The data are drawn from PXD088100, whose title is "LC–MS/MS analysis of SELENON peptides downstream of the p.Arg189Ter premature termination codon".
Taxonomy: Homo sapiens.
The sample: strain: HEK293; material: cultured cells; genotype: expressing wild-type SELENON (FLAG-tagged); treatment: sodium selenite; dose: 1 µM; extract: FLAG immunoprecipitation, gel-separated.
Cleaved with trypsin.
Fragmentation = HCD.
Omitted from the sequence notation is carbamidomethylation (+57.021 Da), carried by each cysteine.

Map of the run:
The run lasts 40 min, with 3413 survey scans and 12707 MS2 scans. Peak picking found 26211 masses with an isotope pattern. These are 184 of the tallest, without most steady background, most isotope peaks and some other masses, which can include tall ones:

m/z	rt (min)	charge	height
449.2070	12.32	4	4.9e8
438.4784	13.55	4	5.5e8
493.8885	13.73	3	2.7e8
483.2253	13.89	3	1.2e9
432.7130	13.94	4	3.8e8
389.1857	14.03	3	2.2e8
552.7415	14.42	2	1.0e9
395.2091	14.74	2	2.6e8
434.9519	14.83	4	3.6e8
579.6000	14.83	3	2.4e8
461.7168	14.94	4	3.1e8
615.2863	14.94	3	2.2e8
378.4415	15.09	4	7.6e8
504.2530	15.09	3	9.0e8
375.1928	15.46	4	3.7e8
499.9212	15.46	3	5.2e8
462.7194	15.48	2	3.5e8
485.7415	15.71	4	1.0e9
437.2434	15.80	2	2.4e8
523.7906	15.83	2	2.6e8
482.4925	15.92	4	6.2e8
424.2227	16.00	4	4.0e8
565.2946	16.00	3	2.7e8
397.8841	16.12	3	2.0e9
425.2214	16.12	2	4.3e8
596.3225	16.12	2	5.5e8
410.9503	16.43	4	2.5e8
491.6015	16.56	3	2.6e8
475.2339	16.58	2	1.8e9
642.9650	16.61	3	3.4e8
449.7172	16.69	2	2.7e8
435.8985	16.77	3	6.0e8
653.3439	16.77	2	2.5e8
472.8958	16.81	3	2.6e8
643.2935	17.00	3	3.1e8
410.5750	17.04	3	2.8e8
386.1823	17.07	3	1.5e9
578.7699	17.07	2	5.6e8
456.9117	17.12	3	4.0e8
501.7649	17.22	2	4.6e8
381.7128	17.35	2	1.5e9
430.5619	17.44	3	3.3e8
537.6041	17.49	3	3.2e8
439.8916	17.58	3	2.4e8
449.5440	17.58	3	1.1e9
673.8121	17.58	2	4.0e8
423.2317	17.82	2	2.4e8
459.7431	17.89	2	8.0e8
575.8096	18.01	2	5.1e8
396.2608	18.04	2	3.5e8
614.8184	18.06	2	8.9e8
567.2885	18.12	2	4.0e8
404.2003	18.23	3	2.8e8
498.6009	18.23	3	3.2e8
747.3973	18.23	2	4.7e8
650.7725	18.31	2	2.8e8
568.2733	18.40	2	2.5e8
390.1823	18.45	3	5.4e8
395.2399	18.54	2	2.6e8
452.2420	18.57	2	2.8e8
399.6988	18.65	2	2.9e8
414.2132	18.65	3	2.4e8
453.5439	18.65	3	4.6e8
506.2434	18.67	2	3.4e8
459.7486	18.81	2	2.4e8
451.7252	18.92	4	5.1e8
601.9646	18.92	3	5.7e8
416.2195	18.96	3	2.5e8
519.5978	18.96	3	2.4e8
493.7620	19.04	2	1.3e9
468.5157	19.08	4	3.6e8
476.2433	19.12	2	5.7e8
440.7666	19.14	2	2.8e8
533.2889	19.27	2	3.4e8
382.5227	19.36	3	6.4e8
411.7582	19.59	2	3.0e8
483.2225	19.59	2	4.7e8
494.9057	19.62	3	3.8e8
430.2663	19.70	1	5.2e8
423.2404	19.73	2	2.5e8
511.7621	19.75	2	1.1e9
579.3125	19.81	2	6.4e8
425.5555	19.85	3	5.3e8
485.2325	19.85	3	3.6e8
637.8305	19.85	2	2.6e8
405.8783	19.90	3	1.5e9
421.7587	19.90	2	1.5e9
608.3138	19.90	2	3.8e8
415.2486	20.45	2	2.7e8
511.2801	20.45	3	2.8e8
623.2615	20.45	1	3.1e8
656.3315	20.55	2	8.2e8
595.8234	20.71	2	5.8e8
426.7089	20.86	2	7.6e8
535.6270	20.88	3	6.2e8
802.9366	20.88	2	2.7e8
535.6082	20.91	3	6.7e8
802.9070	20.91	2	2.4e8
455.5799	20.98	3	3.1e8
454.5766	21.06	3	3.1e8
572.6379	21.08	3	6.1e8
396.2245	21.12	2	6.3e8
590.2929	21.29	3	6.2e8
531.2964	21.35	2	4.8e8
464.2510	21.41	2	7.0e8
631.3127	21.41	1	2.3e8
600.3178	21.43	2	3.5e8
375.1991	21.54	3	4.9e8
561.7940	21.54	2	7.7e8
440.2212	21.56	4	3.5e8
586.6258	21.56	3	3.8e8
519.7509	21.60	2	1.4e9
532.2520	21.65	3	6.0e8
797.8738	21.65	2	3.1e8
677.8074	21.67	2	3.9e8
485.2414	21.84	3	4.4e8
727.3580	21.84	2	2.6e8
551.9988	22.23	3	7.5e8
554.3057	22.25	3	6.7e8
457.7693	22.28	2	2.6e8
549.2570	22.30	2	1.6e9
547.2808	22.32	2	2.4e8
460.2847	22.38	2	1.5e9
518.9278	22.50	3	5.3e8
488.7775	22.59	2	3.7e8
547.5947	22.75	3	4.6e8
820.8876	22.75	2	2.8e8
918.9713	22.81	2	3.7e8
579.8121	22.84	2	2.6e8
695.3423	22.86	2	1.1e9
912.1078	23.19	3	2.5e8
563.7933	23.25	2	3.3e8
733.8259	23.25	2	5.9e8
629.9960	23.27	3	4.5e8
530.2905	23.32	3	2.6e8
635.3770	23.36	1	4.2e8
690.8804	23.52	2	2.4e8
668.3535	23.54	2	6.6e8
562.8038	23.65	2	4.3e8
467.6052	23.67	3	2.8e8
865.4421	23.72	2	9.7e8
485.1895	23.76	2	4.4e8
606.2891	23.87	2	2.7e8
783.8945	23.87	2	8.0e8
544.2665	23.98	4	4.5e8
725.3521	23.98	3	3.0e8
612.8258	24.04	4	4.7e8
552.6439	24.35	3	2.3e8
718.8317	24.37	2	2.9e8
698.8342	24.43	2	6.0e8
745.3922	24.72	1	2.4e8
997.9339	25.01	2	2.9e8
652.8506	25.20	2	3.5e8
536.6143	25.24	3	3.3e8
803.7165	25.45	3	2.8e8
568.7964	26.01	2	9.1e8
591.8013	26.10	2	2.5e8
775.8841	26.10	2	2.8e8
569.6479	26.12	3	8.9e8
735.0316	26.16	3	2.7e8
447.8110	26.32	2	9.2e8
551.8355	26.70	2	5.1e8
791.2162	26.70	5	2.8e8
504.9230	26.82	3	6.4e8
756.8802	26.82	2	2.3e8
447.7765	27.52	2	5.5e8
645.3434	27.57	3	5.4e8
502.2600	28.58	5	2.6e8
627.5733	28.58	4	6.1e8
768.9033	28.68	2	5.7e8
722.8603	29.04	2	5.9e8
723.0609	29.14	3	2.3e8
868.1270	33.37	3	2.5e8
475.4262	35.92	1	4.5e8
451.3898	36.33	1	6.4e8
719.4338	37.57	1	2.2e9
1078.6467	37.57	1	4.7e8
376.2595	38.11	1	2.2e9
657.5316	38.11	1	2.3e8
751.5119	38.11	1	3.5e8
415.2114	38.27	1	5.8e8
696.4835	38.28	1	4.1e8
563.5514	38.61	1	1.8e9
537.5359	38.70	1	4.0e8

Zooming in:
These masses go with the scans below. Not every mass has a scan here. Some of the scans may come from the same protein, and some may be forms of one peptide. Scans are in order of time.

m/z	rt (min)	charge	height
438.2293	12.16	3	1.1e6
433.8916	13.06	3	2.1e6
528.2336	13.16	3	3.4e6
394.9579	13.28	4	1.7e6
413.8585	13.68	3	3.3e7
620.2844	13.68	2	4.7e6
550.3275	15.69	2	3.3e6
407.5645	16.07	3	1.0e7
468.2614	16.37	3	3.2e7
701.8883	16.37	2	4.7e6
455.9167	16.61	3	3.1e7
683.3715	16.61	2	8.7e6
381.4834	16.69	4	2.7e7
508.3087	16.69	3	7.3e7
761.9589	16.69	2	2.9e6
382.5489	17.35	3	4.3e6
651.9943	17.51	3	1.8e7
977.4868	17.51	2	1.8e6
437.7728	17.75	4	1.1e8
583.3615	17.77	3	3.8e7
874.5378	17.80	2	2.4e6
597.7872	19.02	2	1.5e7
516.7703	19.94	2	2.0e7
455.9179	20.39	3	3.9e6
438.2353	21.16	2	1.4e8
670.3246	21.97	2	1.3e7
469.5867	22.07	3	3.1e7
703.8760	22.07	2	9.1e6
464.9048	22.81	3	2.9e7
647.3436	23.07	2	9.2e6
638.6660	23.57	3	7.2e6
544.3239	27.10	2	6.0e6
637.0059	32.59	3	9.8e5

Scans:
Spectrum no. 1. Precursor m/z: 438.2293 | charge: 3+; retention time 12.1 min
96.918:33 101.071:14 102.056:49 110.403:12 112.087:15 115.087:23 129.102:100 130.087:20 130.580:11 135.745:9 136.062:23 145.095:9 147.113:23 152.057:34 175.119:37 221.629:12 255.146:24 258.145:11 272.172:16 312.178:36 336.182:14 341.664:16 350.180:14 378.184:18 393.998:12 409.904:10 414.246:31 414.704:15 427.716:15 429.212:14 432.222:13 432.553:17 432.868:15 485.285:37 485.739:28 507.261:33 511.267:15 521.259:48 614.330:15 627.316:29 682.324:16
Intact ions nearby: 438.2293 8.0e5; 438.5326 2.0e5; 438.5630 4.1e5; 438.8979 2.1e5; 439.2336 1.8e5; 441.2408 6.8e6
Plausible peptides: {"RREQEEAAAPR": "99%"}
From: Exocyst complex component 8 (EXOC8, Q8IYI6)
Peak identities: 101.071 (Imm-Q), 102.056 (Imm-E), 112.087 (Imm-R-NH3), 175.119 (y1), 221.629 (b3²⁺), 255.146 (y2-NH3), 272.172 (y2), 341.664 (b5-NH3²⁺), 350.180 (b5²⁺), 414.246 (y4), 414.704 (b6²⁺), 432.222 (prec-H2O³⁺), 432.553 (prec-NH3³⁺), 485.285 (y5), 485.739 (b8²⁺), 521.259 (b9²⁺), 614.330 (y6), 682.324 (b5-NH3)

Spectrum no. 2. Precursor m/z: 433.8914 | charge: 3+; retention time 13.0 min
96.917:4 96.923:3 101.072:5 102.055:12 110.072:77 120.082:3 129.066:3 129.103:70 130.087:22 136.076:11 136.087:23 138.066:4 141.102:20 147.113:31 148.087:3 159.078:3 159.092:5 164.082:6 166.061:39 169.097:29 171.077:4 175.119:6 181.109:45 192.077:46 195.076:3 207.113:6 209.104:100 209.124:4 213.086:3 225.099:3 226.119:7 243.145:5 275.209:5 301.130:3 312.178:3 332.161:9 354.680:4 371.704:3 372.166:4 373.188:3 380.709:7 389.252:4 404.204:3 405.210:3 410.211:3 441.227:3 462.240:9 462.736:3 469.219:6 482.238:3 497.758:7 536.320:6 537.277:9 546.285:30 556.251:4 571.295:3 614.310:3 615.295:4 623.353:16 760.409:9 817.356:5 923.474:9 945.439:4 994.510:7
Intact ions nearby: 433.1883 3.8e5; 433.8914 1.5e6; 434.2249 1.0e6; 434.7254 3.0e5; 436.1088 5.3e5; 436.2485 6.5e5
Plausible peptides: {"AHPAYHSFNKK": "99%"}
From: Conserved oligomeric Golgi complex subunit 2 (COG2, Q14746)
Peak identities: 110.072 (Imm-H), 120.082 (Imm-F), 129.103 (y1-H2O), 130.087 (y1-NH3), 136.076 (Imm-Y), 141.102 (internal PA-CO), 147.113 (y1), 169.097 (internal PA), 181.109 (a2), 209.104 (b2), 225.099 (internal HS), 243.145 (internal NK), 275.209 (y2), 301.130 (internal YH), 312.178 (y5²⁺), 332.161 (internal PAY), 371.704 (y6-H2O²⁺), 372.166 (internal AYH), 380.709 (y6²⁺), 389.252 (y3), 410.211 (y10³⁺), 462.240 (y7²⁺), 469.219 (internal HPAY), 497.758 (y8²⁺), 536.320 (y4), 537.277 (y9-H2O²⁺), 546.285 (y9²⁺), 556.251 (internal PAYHS), 623.353 (y5), 760.409 (y6), 923.474 (y7), 994.510 (y8)

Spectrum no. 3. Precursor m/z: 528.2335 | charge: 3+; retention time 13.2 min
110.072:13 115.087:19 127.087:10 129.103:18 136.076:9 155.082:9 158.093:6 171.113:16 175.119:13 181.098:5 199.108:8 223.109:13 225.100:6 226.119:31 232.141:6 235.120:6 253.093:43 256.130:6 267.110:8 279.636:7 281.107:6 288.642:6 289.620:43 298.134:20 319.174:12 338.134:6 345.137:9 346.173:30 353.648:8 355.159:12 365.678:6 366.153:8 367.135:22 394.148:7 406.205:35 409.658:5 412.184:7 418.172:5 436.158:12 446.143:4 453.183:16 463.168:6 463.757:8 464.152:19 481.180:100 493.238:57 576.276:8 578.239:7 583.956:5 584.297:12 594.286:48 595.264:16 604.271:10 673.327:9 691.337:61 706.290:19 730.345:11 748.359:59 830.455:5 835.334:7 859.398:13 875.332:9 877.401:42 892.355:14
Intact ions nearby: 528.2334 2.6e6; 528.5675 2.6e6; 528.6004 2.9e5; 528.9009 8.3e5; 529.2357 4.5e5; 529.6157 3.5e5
Plausible peptides: {"DHNNPQEGPTSSSGR": "99%"}
From: 2-5A-dependent ribonuclease (RNASEL, Q05823)
Peak identities: 110.072 (Imm-H), 127.087 (internal GP-CO), 155.082 (internal GP), 158.093 (y1-NH3), 171.113 (internal PT-CO), 175.119 (y1), 181.098 (internal PT-H2O), 199.108 (internal PT), 225.100 (a2), 226.119 (internal PQ), 232.141 (y2), 253.093 (b2), 256.130 (internal GPT), 281.107 (b5-NH3²⁺), 288.642 (y6-H2O²⁺), 289.620 (b5²⁺), 319.174 (y3), 345.137 (b6-NH3²⁺), 346.173 (y7²⁺), 353.648 (b6²⁺), 355.159 (internal PQE), 365.678 (y8-H2O²⁺), 366.153 (internal HNN), 367.135 (b3), 406.205 (y4), 409.658 (b7-NH3²⁺), 412.184 (internal PQEG), 418.172 (b7²⁺), 453.183 (a4), 463.168 (b4-H2O), 464.152 (b4-NH3), 481.180 (b4), 493.238 (y5), 576.276 (y6-H2O), 578.239 (b5), 594.286 (y6), 673.327 (y7-H2O), 691.337 (y7), 706.290 (b6), 730.345 (y8-H2O), 748.359 (y8), 835.334 (b7), 859.398 (y9-H2O), 875.332 (b8-NH3), 877.401 (y9), 892.355 (b8)

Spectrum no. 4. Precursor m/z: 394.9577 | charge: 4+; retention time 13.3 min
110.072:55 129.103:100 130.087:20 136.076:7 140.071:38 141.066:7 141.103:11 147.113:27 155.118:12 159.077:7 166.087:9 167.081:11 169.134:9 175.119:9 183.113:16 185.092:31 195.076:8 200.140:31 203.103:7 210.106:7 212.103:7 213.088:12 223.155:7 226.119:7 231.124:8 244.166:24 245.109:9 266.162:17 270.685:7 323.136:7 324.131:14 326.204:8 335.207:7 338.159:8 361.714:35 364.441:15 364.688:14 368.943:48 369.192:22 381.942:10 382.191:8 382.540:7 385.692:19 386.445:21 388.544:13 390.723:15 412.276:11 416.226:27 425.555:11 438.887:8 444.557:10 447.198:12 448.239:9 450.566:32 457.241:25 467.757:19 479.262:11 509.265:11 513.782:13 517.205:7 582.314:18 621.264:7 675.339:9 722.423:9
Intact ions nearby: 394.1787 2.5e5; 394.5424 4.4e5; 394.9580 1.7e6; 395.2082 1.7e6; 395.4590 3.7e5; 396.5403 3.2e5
Plausible peptides: {"NLGEHIDEEKHKK": "99%"}
From: 2-5A-dependent ribonuclease (RNASEL, Q05823)
Peak identities: 110.072 (Imm-H), 129.103 (y1-H2O), 130.087 (y1-NH3), 147.113 (y1), 200.140 (a2), 270.685 (y4²⁺), 324.131 (internal GEH), 326.204 (y5-H2O²⁺), 335.207 (y5²⁺), 388.544 (y9³⁺), 390.723 (y6-H2O²⁺), 448.239 (y7-H2O²⁺), 450.566 (y11³⁺), 457.241 (y7²⁺), 513.782 (y8²⁺), 582.314 (y9²⁺), 675.339 (y11²⁺)

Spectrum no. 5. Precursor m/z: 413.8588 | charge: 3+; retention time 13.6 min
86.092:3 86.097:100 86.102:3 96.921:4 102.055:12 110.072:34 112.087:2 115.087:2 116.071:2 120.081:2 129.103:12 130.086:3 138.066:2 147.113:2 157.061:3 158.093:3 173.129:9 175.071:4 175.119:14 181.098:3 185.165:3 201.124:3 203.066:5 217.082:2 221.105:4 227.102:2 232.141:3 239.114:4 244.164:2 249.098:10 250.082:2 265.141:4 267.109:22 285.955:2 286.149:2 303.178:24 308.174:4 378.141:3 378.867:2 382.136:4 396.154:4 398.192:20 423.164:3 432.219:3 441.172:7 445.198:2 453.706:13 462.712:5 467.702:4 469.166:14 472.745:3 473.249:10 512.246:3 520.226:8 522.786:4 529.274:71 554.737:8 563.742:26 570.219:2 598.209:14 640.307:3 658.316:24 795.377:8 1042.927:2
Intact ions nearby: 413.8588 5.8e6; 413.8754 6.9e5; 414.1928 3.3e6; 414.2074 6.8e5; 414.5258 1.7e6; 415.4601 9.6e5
Plausible peptides: {"LSDEHEPEQR": "99%"}
From: Lariat debranching enzyme (DBR1, Q9UK59)
Peak identities: 86.097 (Imm-L/I), 102.055 (Imm-E), 110.072 (Imm-H), 112.087 (Imm-R-NH3), 158.093 (y1-NH3), 173.129 (a2), 175.071 (internal SD-CO), 175.119 (y1), 201.124 (b2), 203.066 (internal SD), 227.102 (internal EP), 239.114 (internal EH-CO), 249.098 (internal EH-H2O), 265.141 (y4²⁺), 267.109 (internal EH), 286.149 (y2-NH3), 303.178 (y2), 378.141 (internal EHE-H2O), 382.136 (internal DEH), 396.154 (internal EHE), 398.192 (y6²⁺), 432.219 (y3), 445.198 (b4), 453.706 (y7-H2O²⁺), 462.712 (y7²⁺), 469.166 (internal SDEH), 512.246 (y4-NH3), 520.226 (y8²⁺), 529.274 (y4), 554.737 (y9-H2O²⁺), 563.742 (y9²⁺), 640.307 (y5-H2O), 658.316 (y5), 795.377 (y6)

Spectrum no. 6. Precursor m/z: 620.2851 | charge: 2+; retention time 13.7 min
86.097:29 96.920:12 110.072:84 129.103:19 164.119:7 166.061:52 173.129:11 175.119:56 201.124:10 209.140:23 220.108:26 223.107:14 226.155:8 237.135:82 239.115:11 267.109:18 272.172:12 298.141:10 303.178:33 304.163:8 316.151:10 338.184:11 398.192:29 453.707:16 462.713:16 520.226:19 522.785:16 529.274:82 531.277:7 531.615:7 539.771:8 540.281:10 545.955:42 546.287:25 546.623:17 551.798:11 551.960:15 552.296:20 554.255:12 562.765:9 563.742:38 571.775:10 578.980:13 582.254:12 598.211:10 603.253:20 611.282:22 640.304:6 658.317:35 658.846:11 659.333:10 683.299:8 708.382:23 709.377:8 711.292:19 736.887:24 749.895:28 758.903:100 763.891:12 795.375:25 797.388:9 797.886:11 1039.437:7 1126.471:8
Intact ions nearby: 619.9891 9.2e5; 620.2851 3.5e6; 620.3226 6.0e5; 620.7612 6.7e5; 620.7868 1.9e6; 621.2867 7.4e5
Same neutral mass as scan 5, in a different charge state and at about the same time. The peaks in common include that scan's y2, y4, y5, y6, y6²⁺, y7²⁺, y8²⁺ and y9²⁺.
Plausible peptides: {"LSDEHEPEQR": "99%"}
From: Lariat debranching enzyme (DBR1, Q9UK59)
Peak identities: 86.097 (Imm-L/I), 110.072 (Imm-H), 173.129 (a2), 175.119 (y1), 201.124 (b2), 239.115 (internal EH-CO), 267.109 (internal EH), 298.141 (b3-H2O), 303.178 (y2), 316.151 (b3), 398.192 (y6²⁺), 453.707 (y7-H2O²⁺), 462.713 (y7²⁺), 520.226 (y8²⁺), 529.274 (y4), 554.255 (a5), 563.742 (y9²⁺), 582.254 (b5), 611.282 (prec-H2O²⁺), 640.304 (y5-H2O), 658.317 (y5), 683.299 (a6), 711.292 (b6), 795.375 (y6), 1039.437 (y8), 1126.471 (y9)

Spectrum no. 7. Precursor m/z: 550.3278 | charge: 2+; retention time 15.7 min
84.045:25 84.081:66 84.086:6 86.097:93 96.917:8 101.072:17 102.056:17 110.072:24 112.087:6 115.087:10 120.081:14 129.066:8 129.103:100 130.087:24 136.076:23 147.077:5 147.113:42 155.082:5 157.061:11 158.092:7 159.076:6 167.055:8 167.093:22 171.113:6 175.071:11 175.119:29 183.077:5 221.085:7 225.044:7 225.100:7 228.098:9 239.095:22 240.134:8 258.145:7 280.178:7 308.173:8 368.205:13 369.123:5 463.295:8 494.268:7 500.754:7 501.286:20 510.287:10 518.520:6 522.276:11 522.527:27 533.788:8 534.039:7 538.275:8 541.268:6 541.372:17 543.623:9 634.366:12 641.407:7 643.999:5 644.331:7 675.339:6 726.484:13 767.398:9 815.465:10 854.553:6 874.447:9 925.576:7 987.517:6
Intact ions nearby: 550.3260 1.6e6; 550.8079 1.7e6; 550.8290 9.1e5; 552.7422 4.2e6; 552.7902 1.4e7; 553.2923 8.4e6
Plausible peptides: {"SSAQGKPLALK": "99%"}
From: Ran GTPase-activating protein 1 (RANGAP1, P46060)
Peak identities: 84.045 (Imm-Q-NH3), 84.081 (Imm-K-NH3), 86.097 (Imm-L/I), 101.072 (Imm-Q), 129.103 (y1-H2O), 130.087 (y1-NH3), 147.077 (a2), 147.113 (y1), 157.061 (b2-H2O), 175.071 (b2), 228.098 (b3-H2O), 463.295 (y9²⁺), 541.268 (b6-H2O), 541.372 (y5), 726.484 (y7), 854.553 (y8), 925.576 (y9)

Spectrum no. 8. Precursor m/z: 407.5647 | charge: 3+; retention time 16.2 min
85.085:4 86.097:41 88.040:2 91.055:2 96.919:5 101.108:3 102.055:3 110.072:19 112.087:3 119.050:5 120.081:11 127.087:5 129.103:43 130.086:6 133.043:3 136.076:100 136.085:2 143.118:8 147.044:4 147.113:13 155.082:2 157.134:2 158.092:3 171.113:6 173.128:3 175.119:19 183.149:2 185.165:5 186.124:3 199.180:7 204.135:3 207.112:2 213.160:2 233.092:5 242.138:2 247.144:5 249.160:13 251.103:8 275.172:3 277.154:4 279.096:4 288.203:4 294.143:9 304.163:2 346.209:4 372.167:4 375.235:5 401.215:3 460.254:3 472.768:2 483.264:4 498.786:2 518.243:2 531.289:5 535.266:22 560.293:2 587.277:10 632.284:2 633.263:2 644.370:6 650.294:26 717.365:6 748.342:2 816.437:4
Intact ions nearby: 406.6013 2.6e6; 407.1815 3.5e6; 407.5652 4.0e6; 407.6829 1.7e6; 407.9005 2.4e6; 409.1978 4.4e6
Plausible peptides: {"KYIVAYHAAGK": "99%"}
From: Pseudouridylate synthase 7 homolog (PUS7, Q96PZ0)
Peak identities: 86.097 (Imm-L/I), 101.108 (a1), 110.072 (Imm-H), 129.103 (y1-H2O), 130.086 (y1-NH3), 136.076 (Imm-Y), 143.118 (internal VA-CO), 147.113 (y1), 171.113 (internal VA), 185.165 (internal IV-CO), 186.124 (y2-H2O), 204.135 (y2), 213.160 (internal IV), 242.138 (y5²⁺), 249.160 (internal YI-CO), 275.172 (y3), 277.154 (internal YI), 346.209 (y4), 372.167 (internal AYH), 483.264 (y5), 717.365 (y7), 816.437 (y8)

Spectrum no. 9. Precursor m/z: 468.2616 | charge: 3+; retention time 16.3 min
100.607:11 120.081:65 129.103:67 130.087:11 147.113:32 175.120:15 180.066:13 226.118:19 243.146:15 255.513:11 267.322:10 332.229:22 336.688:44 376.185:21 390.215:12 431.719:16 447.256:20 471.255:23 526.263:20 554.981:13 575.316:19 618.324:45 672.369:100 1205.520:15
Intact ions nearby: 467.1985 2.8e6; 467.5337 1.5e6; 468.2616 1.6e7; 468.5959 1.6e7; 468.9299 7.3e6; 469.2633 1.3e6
Plausible peptides: {"NKEVFIPQDGKK": "99%"}
From: Cysteine--tRNA ligase, cytoplasmic (CARS1, P49589)
Peak identities: 120.081 (Imm-F), 129.103 (y1-H2O), 130.087 (y1-NH3), 147.113 (y1), 226.118 (b2-NH3), 243.146 (b2), 332.229 (y3), 336.688 (y6²⁺), 376.185 (internal EVF), 447.256 (y4), 471.255 (b4), 526.263 (internal PQDGK), 575.316 (y5), 618.324 (b5), 672.369 (y6)

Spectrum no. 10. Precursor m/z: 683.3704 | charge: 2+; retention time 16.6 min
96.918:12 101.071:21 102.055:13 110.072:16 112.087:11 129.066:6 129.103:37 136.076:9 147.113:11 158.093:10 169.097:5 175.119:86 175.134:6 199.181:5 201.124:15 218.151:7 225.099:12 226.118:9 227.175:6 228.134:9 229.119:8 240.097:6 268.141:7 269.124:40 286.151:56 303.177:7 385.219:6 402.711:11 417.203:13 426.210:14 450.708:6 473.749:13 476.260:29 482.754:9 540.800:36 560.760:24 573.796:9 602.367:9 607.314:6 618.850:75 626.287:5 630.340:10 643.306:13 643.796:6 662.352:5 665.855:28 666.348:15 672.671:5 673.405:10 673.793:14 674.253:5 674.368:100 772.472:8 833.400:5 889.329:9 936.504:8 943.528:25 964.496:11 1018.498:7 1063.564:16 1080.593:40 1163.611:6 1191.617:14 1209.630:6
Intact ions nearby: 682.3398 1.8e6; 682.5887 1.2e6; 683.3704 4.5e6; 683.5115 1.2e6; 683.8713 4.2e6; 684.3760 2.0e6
Plausible peptides: {"ERHGNVASLVQR": "99%"}
From: CD2-associated protein (CD2AP, Q9Y5K6)
Peak identities: 101.071 (Imm-Q), 102.055 (a1), 110.072 (Imm-H), 112.087 (Imm-R-NH3), 158.093 (y1-NH3), 175.119 (y1), 201.124 (internal SL), 228.134 (internal VQ), 268.141 (b2-H2O), 269.124 (b2-NH3), 286.151 (b2), 303.177 (y2), 385.219 (y3-NH3), 417.203 (b8-H2O²⁺), 426.210 (b8²⁺), 473.749 (b9-H2O²⁺), 482.754 (b9²⁺), 540.800 (y10²⁺), 602.367 (y5), 618.850 (y11²⁺), 673.405 (y6), 674.368 (prec-H2O²⁺), 772.472 (y7), 833.400 (b8-H2O), 936.504 (a9), 943.528 (y9), 964.496 (b9), 1063.564 (b10), 1080.593 (y10), 1191.617 (b11)

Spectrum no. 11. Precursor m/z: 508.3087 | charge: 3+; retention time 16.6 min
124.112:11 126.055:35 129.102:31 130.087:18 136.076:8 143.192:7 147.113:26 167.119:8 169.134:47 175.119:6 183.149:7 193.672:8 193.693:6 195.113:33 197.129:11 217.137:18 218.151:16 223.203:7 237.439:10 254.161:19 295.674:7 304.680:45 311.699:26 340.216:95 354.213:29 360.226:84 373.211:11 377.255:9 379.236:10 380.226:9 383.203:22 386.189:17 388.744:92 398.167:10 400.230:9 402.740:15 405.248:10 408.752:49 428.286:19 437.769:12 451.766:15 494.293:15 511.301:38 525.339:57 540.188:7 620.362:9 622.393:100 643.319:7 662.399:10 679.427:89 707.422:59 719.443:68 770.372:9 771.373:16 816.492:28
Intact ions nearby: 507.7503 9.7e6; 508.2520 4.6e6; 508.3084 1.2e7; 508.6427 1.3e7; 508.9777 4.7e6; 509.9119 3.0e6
Plausible peptides: {"RPEKPVPPPPPIAK": "99%"}
From: CD2-associated protein (CD2AP, Q9Y5K6)
Peak identities: 129.102 (y1-H2O), 130.087 (y1-NH3), 147.113 (y1), 167.119 (internal PP-CO), 169.134 (internal PV-CO), 195.113 (internal PP), 197.129 (internal PV), 218.151 (y2), 254.161 (b2), 295.674 (b5-H2O²⁺), 304.680 (b5²⁺), 311.699 (y6²⁺), 354.213 (b6²⁺), 360.226 (y7²⁺), 379.236 (internal PPIA), 383.203 (b3), 402.740 (b7²⁺), 405.248 (internal PPPI), 408.752 (y8²⁺), 428.286 (y4), 511.301 (b4), 525.339 (y5), 622.393 (y6), 679.427 (a6), 707.422 (b6), 719.443 (y7), 816.492 (y8)

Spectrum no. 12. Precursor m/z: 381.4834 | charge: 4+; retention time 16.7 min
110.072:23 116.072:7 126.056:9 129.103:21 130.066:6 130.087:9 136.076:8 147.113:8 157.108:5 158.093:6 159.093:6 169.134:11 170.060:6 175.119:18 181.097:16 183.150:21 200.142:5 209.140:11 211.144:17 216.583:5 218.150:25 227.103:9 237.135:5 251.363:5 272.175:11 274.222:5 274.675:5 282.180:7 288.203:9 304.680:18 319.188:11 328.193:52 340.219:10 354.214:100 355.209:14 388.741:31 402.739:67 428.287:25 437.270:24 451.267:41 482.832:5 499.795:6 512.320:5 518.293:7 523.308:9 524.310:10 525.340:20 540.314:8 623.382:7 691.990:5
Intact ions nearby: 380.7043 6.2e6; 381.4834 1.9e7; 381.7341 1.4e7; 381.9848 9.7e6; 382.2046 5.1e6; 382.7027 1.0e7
Same neutral mass as scan 11, at another charge and at about the same time. The peaks in common include scan 11's b5²⁺, b6²⁺, b7²⁺, y1, y2, y4 and y5.
Plausible peptides: {"RPEKPVPPPPPIAK": "99%"}
From: CD2-associated protein (CD2AP, Q9Y5K6)
Peak identities: 129.103 (y1-H2O), 130.087 (y1-NH3), 147.113 (y1), 183.150 (internal PI-CO), 211.144 (internal PI), 218.150 (y2), 227.103 (internal PE), 237.135 (b2-NH3), 282.180 (internal PIA), 304.680 (b5²⁺), 354.214 (b6²⁺), 355.209 (a3), 402.739 (b7²⁺), 428.287 (y4), 451.267 (b8²⁺), 499.795 (b9²⁺), 525.340 (y5)

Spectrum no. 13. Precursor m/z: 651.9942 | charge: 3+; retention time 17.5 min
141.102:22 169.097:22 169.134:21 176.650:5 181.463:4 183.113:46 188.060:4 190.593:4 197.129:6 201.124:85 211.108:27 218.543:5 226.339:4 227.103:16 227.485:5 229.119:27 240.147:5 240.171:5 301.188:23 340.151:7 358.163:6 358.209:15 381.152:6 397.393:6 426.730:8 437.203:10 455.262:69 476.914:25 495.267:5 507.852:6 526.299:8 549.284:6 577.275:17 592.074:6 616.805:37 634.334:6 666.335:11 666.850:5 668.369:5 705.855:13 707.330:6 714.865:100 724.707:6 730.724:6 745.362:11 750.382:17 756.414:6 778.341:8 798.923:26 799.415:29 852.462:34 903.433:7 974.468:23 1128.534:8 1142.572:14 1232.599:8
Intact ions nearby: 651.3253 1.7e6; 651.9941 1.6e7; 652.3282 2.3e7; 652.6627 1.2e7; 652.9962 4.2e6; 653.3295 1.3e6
Plausible peptides: {"EVEPAPVGGEHPSAAAPGPGK": "99%"}
From: Pseudouridylate synthase RPUSD2 (RPUSD2, Q8IZ73)
Peak identities: 141.102 (internal PA-CO), 169.097 (internal PA), 169.134 (internal PV-CO), 197.129 (internal PV), 201.124 (a2), 211.108 (b2-H2O), 227.103 (internal EP), 229.119 (b2), 301.188 (y3), 340.151 (b3-H2O), 358.163 (b3), 358.209 (y4), 381.152 (internal GGEH), 426.730 (y10²⁺), 437.203 (b4-H2O), 455.262 (y5), 495.267 (y11²⁺), 526.299 (y6), 577.275 (internal PVGGEH), 616.805 (y14²⁺), 666.335 (y15²⁺), 668.369 (y8), 705.855 (y16-H2O²⁺), 714.865 (y16²⁺), 750.382 (y17²⁺), 798.923 (y18²⁺), 852.462 (y10), 1232.599 (y14)

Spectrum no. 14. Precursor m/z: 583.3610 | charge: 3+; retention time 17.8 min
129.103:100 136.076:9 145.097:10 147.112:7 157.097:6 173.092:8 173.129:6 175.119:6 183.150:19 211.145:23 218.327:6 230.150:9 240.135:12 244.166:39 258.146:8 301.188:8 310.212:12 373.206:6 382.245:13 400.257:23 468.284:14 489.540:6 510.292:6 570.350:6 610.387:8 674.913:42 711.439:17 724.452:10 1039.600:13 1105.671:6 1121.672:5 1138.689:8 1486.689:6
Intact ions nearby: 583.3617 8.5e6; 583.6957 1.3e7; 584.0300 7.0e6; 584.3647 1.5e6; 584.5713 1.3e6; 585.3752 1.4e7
Plausible peptides: {"ATKVPLVAEKPLKEPK": "99%"}
From: Glycine--tRNA ligase (GARS1, P41250)
Peak identities: 129.103 (y1-H2O), 145.097 (a2), 147.112 (y1), 173.092 (b2), 183.150 (internal PL-CO), 211.145 (internal PL), 230.150 (internal TK), 240.135 (internal EK-H2O), 244.166 (y2), 258.146 (internal EK), 301.188 (b3), 310.212 (internal VPL), 373.206 (y3), 382.245 (b4-H2O), 400.257 (b4), 468.284 (internal EKPL), 510.292 (internal PLVAE), 610.387 (b6), 674.913 (y12²⁺), 711.439 (y6), 724.452 (y13²⁺), 1039.600 (y9), 1121.672 (y10-NH3), 1138.689 (y10)

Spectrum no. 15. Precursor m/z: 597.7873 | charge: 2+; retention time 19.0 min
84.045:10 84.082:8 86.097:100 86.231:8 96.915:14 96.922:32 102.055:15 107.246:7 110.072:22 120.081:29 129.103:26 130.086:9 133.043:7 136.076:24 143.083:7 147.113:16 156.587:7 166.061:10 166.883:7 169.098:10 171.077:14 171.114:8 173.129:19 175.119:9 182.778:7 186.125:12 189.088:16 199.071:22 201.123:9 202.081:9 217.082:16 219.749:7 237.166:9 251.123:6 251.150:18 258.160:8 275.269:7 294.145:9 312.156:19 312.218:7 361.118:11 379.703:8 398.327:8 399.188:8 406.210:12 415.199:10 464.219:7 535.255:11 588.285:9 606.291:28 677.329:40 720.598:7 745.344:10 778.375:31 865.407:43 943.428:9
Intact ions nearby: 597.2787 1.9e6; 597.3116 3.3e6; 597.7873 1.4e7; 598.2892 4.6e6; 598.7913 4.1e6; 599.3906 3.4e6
Plausible peptides: {"ESLSTAAECVK": "99%"}
From: Exocyst complex component 8 (EXOC8, Q8IYI6)
Peak identities: 84.045 (Imm-E-H2O), 84.082 (Imm-K-NH3), 86.097 (Imm-L/I), 102.055 (a1), 129.103 (y1-H2O), 130.086 (y1-NH3), 133.043 (Imm-C(cam)), 143.083 (internal AA), 147.113 (y1), 173.129 (internal SL-CO), 189.088 (a2), 199.071 (b2-H2O), 201.123 (internal SL), 217.082 (b2), 312.156 (b3-H2O), 361.118 (internal AEC), 399.188 (b4-H2O), 406.210 (y3), 535.255 (y4), 588.285 (y5-H2O), 606.291 (y5), 677.329 (y6), 778.375 (y7), 865.407 (y8)

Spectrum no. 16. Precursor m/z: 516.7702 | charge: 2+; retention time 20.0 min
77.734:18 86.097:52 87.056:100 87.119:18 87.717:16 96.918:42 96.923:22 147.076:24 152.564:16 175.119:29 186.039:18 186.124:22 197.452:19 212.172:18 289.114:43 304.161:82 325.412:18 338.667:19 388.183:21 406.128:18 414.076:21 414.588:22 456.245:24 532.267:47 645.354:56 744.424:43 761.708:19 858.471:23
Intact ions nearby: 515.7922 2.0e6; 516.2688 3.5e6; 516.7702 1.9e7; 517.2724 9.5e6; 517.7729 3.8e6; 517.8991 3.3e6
Plausible peptides: {"SSNVLLDER": "99%"}
From: Interleukin-1 receptor-associated kinase 1 (IRAK1, P51617)
Peak identities: 86.097 (Imm-L/I), 87.056 (Imm-N), 147.076 (a2), 175.119 (y1), 289.114 (b3), 304.161 (y2), 388.183 (b4), 532.267 (y4), 645.354 (y5), 744.424 (y6), 858.471 (y7)

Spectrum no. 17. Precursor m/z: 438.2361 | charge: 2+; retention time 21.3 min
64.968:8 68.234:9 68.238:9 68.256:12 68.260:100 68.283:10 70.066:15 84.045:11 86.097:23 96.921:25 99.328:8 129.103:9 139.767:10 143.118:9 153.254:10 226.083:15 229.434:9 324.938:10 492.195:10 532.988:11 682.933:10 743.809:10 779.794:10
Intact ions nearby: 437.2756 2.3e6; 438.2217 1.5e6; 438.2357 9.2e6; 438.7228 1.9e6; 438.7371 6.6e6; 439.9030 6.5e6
Plausible peptides: unassigned

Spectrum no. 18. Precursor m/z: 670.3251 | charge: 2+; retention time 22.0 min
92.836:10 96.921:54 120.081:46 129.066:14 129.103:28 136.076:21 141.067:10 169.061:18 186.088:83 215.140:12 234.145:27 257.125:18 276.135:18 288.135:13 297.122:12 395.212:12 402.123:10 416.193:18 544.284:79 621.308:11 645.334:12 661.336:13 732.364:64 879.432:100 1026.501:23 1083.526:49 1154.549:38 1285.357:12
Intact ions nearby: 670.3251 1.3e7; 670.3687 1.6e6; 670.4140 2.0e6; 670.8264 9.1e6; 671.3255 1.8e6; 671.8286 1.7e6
Plausible peptides: {"GQAGFFSTPGGASR": "99%"}
From: Exocyst complex component 8 (EXOC8, Q8IYI6)
Peak identities: 120.081 (Imm-F), 129.066 (internal AG), 169.061 (b2-NH3), 186.088 (b2), 257.125 (b3), 276.135 (internal AGF), 297.122 (b4-NH3), 544.284 (y6), 645.334 (y7), 732.364 (y8), 879.432 (y9), 1026.501 (y10), 1083.526 (y11)

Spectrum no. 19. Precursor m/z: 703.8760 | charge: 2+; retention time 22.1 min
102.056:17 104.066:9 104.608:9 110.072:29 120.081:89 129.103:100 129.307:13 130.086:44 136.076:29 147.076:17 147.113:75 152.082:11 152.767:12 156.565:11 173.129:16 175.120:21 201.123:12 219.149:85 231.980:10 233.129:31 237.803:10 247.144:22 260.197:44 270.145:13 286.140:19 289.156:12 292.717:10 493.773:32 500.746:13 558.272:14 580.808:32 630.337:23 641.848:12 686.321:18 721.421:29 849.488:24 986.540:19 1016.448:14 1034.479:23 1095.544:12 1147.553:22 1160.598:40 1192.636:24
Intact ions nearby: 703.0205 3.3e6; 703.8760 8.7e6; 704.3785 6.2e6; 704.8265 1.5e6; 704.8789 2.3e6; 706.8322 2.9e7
Plausible peptides: {"FVSSHQGFSGILK": "99%"}
From: Pseudouridylate synthase 7 homolog (PUS7, Q96PZ0)
Peak identities: 110.072 (Imm-H), 120.081 (Imm-F), 129.103 (y1-H2O), 130.086 (y1-NH3), 147.113 (y1), 219.149 (a2), 247.144 (b2), 260.197 (y2), 493.773 (y9²⁺), 558.272 (b5), 580.808 (y11²⁺), 630.337 (y12²⁺), 686.321 (b6), 721.421 (y7), 849.488 (y8), 986.540 (y9), 1016.448 (b10-H2O), 1034.479 (b10), 1147.553 (b11), 1160.598 (y11)

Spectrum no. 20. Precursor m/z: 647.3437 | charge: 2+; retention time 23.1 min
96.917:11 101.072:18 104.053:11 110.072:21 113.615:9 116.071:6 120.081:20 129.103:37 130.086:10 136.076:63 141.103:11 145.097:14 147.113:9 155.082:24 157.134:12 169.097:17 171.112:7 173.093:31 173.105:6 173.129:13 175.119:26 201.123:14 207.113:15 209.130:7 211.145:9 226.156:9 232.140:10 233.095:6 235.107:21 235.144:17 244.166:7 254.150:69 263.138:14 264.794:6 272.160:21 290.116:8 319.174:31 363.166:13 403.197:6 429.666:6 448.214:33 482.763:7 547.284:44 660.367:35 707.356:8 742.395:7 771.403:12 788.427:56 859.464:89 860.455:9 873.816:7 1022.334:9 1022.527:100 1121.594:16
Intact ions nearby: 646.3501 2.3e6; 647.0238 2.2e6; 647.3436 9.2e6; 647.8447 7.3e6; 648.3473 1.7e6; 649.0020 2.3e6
Plausible peptides: {"ATVYAQLVESGR": "99%"}
From: Protein arginine N-methyltransferase 7 (PRMT7, Q9NVM4)
Peak identities: 101.072 (Imm-Q), 136.076 (Imm-Y), 145.097 (a2), 155.082 (b2-H2O), 173.093 (b2), 173.129 (internal TV-CO), 175.119 (y1), 201.123 (internal TV), 207.113 (internal YA-CO), 232.140 (y2), 235.107 (internal YA), 235.144 (internal VY-CO), 244.166 (a3), 254.150 (b3-H2O), 263.138 (internal VY), 272.160 (b3), 319.174 (y3), 363.166 (internal YAQ), 448.214 (y4), 547.284 (y5), 660.367 (y6), 771.403 (y7-NH3), 788.427 (y7), 859.464 (y8), 1022.527 (y9), 1121.594 (y10)

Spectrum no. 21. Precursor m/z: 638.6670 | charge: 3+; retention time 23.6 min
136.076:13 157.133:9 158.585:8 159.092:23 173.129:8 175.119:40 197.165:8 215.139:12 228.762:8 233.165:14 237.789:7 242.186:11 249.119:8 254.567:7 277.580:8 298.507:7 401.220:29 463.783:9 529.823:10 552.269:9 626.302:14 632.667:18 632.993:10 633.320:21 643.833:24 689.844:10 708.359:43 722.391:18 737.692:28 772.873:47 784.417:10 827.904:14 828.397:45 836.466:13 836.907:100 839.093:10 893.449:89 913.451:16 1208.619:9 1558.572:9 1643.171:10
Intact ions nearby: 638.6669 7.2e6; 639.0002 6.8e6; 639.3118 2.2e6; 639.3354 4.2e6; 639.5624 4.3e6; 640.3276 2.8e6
Plausible peptides: {"KLQEEGWLEGELNGRR": "90%"}
From: CD2-associated protein (CD2AP, Q9Y5K6)
Peak identities: 159.092 (Imm-W), 175.119 (y1), 242.186 (b2), 401.220 (y7²⁺), 632.667 (prec-H2O³⁺), 632.993 (prec-NH3³⁺), 643.833 (y11²⁺), 708.359 (y12²⁺), 772.873 (y13²⁺), 827.904 (y14-H2O²⁺), 828.397 (y14-NH3²⁺), 836.907 (y14²⁺), 893.449 (y15²⁺), 913.451 (y8-NH3)

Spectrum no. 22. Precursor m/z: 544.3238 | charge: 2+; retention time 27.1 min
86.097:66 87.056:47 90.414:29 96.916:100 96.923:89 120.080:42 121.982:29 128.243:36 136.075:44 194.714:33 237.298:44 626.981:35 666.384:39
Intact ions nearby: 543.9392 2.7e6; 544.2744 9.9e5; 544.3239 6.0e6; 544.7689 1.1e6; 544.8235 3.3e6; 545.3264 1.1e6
Plausible peptides: not identified

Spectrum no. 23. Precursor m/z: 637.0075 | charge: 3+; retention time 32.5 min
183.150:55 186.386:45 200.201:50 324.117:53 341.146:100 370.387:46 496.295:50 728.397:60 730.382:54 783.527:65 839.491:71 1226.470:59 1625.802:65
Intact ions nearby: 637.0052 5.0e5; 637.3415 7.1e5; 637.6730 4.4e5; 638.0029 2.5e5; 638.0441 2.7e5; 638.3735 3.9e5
Plausible peptides: {"QDPLPQDLVM(+15.99)FLHALR": "60%", "another sequence or form": "40%"}
From: Pseudouridylate synthase RPUSD2 (RPUSD2, Q8IZ73), if the peptide is right
Peak identities: 324.117 (b3-NH3), 341.146 (b3), 496.295 (y4), 728.397 (y12²⁺), 839.491 (y7-CH4SO)

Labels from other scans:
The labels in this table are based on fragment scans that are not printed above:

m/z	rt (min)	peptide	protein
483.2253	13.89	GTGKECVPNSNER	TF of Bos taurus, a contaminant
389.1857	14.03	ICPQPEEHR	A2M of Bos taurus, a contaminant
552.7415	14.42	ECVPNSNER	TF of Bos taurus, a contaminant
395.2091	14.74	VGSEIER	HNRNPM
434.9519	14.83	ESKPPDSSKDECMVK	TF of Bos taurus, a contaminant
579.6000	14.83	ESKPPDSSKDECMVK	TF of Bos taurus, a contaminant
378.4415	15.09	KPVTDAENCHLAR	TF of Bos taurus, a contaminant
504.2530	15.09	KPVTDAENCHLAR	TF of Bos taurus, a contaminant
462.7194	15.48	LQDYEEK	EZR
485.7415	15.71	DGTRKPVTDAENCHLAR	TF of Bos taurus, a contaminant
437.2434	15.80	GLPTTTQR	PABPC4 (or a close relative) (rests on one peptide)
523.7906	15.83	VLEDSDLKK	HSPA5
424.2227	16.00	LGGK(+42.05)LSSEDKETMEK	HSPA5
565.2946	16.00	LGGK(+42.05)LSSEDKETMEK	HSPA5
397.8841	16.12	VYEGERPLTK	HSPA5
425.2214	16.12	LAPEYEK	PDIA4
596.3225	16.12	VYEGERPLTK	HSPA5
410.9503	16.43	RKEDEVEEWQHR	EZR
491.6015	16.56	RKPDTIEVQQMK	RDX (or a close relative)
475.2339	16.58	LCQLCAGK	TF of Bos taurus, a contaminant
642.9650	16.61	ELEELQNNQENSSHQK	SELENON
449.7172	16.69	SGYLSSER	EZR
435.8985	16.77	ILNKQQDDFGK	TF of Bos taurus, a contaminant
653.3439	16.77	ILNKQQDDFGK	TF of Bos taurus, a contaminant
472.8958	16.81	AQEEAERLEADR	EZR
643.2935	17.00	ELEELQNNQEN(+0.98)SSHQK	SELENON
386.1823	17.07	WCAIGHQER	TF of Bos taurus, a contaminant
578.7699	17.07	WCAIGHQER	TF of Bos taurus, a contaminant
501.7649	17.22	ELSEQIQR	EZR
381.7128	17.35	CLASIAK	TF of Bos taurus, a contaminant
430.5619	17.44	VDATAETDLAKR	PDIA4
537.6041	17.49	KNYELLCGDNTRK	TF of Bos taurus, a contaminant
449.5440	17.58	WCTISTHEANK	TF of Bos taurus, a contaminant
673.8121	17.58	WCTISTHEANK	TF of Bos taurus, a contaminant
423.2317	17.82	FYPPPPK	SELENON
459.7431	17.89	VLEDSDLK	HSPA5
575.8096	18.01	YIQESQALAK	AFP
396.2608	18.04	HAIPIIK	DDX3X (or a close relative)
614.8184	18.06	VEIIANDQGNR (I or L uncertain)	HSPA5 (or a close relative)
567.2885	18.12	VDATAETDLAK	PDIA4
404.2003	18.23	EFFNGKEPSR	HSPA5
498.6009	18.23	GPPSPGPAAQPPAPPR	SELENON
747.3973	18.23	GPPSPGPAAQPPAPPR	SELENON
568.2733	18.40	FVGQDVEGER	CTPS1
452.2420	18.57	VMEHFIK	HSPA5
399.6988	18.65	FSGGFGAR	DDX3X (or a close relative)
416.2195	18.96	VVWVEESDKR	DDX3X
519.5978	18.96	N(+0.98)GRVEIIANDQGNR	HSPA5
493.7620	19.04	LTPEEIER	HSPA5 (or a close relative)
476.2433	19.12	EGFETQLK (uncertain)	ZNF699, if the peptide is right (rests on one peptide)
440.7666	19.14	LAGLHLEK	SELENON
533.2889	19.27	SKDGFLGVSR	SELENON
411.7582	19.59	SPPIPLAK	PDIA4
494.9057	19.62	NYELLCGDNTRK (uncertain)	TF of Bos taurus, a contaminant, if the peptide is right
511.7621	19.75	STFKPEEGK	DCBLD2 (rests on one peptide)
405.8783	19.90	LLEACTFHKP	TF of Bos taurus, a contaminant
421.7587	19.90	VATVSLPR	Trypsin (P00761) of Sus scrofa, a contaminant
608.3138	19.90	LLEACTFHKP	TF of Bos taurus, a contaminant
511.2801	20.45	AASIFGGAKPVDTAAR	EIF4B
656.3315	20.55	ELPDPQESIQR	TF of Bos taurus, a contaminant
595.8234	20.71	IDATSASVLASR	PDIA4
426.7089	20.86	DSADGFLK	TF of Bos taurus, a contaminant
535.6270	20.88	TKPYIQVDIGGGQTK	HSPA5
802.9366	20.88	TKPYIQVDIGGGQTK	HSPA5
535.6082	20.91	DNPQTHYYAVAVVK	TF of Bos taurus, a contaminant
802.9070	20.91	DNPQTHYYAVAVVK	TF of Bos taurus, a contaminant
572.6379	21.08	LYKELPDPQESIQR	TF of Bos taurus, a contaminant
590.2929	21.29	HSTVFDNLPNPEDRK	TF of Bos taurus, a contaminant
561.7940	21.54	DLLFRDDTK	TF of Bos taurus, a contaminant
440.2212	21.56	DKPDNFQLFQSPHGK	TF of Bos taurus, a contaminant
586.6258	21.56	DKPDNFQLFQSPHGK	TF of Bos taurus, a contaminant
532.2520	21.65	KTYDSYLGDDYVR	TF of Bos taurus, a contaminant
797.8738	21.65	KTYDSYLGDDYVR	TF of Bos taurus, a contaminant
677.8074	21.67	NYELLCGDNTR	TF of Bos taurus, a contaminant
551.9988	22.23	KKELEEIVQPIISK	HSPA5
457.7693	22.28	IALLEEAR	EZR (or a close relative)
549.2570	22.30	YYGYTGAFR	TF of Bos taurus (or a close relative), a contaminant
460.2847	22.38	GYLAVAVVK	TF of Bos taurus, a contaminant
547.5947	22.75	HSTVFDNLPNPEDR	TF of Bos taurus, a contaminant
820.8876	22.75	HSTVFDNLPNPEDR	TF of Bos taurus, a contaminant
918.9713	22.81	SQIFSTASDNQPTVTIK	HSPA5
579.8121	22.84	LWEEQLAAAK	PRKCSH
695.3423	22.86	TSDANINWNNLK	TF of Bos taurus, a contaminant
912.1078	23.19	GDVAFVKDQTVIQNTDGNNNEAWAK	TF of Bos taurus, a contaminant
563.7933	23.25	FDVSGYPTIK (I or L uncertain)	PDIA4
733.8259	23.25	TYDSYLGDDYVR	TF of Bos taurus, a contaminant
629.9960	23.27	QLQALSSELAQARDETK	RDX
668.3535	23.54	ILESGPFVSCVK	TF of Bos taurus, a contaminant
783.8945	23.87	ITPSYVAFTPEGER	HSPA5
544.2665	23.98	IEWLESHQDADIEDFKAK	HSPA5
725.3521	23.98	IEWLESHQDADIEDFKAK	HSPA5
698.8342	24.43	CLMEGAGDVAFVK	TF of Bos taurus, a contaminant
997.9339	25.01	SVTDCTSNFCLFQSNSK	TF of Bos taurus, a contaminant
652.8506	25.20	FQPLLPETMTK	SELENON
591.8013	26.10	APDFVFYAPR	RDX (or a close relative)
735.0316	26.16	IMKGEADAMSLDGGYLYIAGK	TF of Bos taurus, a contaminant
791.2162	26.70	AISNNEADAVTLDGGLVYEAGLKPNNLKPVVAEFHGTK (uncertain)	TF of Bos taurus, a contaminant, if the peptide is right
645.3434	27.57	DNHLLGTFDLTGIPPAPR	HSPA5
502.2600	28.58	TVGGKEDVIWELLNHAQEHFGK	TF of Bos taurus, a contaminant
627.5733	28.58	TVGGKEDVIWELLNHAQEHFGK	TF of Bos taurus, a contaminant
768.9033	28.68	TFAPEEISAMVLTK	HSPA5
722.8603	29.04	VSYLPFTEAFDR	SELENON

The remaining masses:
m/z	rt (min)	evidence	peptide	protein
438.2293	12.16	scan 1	RREQEEAAAPR	EXOC8
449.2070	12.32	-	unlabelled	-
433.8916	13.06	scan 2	AHPAYHSFNKK	COG2
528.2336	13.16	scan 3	DHNNPQEGPTSSSGR	RNASEL
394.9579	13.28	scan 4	NLGEHIDEEKHKK	RNASEL
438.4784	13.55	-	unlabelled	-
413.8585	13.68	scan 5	LSDEHEPEQR	DBR1
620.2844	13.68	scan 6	LSDEHEPEQR	DBR1
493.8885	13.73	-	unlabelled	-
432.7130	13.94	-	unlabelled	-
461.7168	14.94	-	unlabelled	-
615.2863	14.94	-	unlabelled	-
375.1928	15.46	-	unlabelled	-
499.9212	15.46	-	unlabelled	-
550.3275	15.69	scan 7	SSAQGKPLALK	RANGAP1
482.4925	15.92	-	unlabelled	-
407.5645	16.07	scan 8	KYIVAYHAAGK	PUS7
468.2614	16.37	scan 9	NKEVFIPQDGKK	CARS1
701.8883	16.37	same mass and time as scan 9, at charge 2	NKEVFIPQDGKK	CARS1
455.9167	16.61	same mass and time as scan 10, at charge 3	ERHGNVASLVQR	CD2AP
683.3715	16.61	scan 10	ERHGNVASLVQR	CD2AP
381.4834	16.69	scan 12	RPEKPVPPPPPIAK	CD2AP
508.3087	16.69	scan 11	RPEKPVPPPPPIAK	CD2AP
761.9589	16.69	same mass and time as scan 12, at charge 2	RPEKPVPPPPPIAK	CD2AP
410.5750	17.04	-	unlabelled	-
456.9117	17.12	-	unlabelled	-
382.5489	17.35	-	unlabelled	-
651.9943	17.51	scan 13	EVEPAPVGGEHPSAAAPGPGK	RPUSD2
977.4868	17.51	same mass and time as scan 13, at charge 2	EVEPAPVGGEHPSAAAPGPGK	RPUSD2
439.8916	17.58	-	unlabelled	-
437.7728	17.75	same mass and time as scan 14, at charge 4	ATKVPLVAEKPLKEPK	GARS1
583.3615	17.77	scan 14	ATKVPLVAEKPLKEPK	GARS1
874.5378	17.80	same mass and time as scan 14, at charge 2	ATKVPLVAEKPLKEPK	GARS1
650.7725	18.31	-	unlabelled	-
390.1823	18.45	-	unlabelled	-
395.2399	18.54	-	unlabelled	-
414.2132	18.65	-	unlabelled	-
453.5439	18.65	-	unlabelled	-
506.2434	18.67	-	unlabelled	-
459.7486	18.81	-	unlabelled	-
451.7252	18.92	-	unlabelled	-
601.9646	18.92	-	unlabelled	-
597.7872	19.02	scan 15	ESLSTAAECVK	EXOC8
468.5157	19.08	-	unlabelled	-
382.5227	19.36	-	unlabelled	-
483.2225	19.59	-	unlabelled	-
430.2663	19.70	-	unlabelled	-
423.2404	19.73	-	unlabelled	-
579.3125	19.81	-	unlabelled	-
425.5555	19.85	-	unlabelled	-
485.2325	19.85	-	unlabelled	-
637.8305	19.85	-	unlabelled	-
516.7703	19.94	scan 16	SSNVLLDER	IRAK1
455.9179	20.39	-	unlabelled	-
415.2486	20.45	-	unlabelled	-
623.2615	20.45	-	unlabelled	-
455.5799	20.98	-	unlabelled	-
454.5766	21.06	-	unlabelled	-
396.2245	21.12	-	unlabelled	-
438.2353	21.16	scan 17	unlabelled	-
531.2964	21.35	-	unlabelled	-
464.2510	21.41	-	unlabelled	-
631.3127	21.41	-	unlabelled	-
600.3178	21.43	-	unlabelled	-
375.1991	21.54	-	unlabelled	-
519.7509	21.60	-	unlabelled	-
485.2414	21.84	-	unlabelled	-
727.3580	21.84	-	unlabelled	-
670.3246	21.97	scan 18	GQAGFFSTPGGASR	EXOC8
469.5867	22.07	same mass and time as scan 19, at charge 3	FVSSHQGFSGILK	PUS7
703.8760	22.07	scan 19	FVSSHQGFSGILK	PUS7
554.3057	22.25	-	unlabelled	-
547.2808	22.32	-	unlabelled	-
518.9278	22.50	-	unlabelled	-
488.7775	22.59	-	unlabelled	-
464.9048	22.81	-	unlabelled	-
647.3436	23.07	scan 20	ATVYAQLVESGR	PRMT7
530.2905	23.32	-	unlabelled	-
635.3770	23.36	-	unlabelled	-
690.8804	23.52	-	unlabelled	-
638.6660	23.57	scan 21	KLQEEGWLEGELNGRR	CD2AP
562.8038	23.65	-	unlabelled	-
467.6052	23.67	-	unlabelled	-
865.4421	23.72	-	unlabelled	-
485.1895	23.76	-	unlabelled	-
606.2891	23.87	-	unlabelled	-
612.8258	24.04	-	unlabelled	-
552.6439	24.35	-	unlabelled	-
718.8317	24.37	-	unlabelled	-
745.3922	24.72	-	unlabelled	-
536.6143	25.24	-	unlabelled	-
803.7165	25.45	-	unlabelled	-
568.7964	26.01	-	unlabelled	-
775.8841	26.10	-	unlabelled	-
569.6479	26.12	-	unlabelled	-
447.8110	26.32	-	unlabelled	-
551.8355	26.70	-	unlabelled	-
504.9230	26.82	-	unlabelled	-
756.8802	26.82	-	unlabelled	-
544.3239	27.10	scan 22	unlabelled	-
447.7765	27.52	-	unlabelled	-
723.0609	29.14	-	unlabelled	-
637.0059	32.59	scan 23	QDPLPQDLVM(+15.99)FLHALR (uncertain)	RPUSD2, if the peptide is right
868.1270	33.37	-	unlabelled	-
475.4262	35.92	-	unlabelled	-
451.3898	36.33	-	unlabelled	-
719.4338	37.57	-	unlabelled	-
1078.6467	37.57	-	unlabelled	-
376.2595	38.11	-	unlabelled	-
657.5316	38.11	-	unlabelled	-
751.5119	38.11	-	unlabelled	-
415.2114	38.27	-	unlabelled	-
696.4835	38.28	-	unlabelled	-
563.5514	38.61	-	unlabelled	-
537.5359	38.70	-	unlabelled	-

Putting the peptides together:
- Scans 1, 15 and 18: 3 peptides of Exocyst complex component 8 (EXOC8, Q8IYI6). These scans cover residues 135-148, 289-299 and 513-523 of its 725 residues.
- Scans 3 and 4: 2 peptides of 2-5A-dependent ribonuclease (RNASEL, Q05823). These scans cover residues 5-19 and 668-680 of its 741 residues.
- Scans 8 and 19: 2 peptides of Pseudouridylate synthase 7 homolog (PUS7, Q96PZ0). These scans cover residues 119-131 and 229-239 of its 661 residues.
- Scans 10, 11, 12 and 21: 3 peptides of CD2-associated protein (CD2AP, Q9Y5K6). These scans cover residues 31-46, 73-84 and 412-425 of its 639 residues.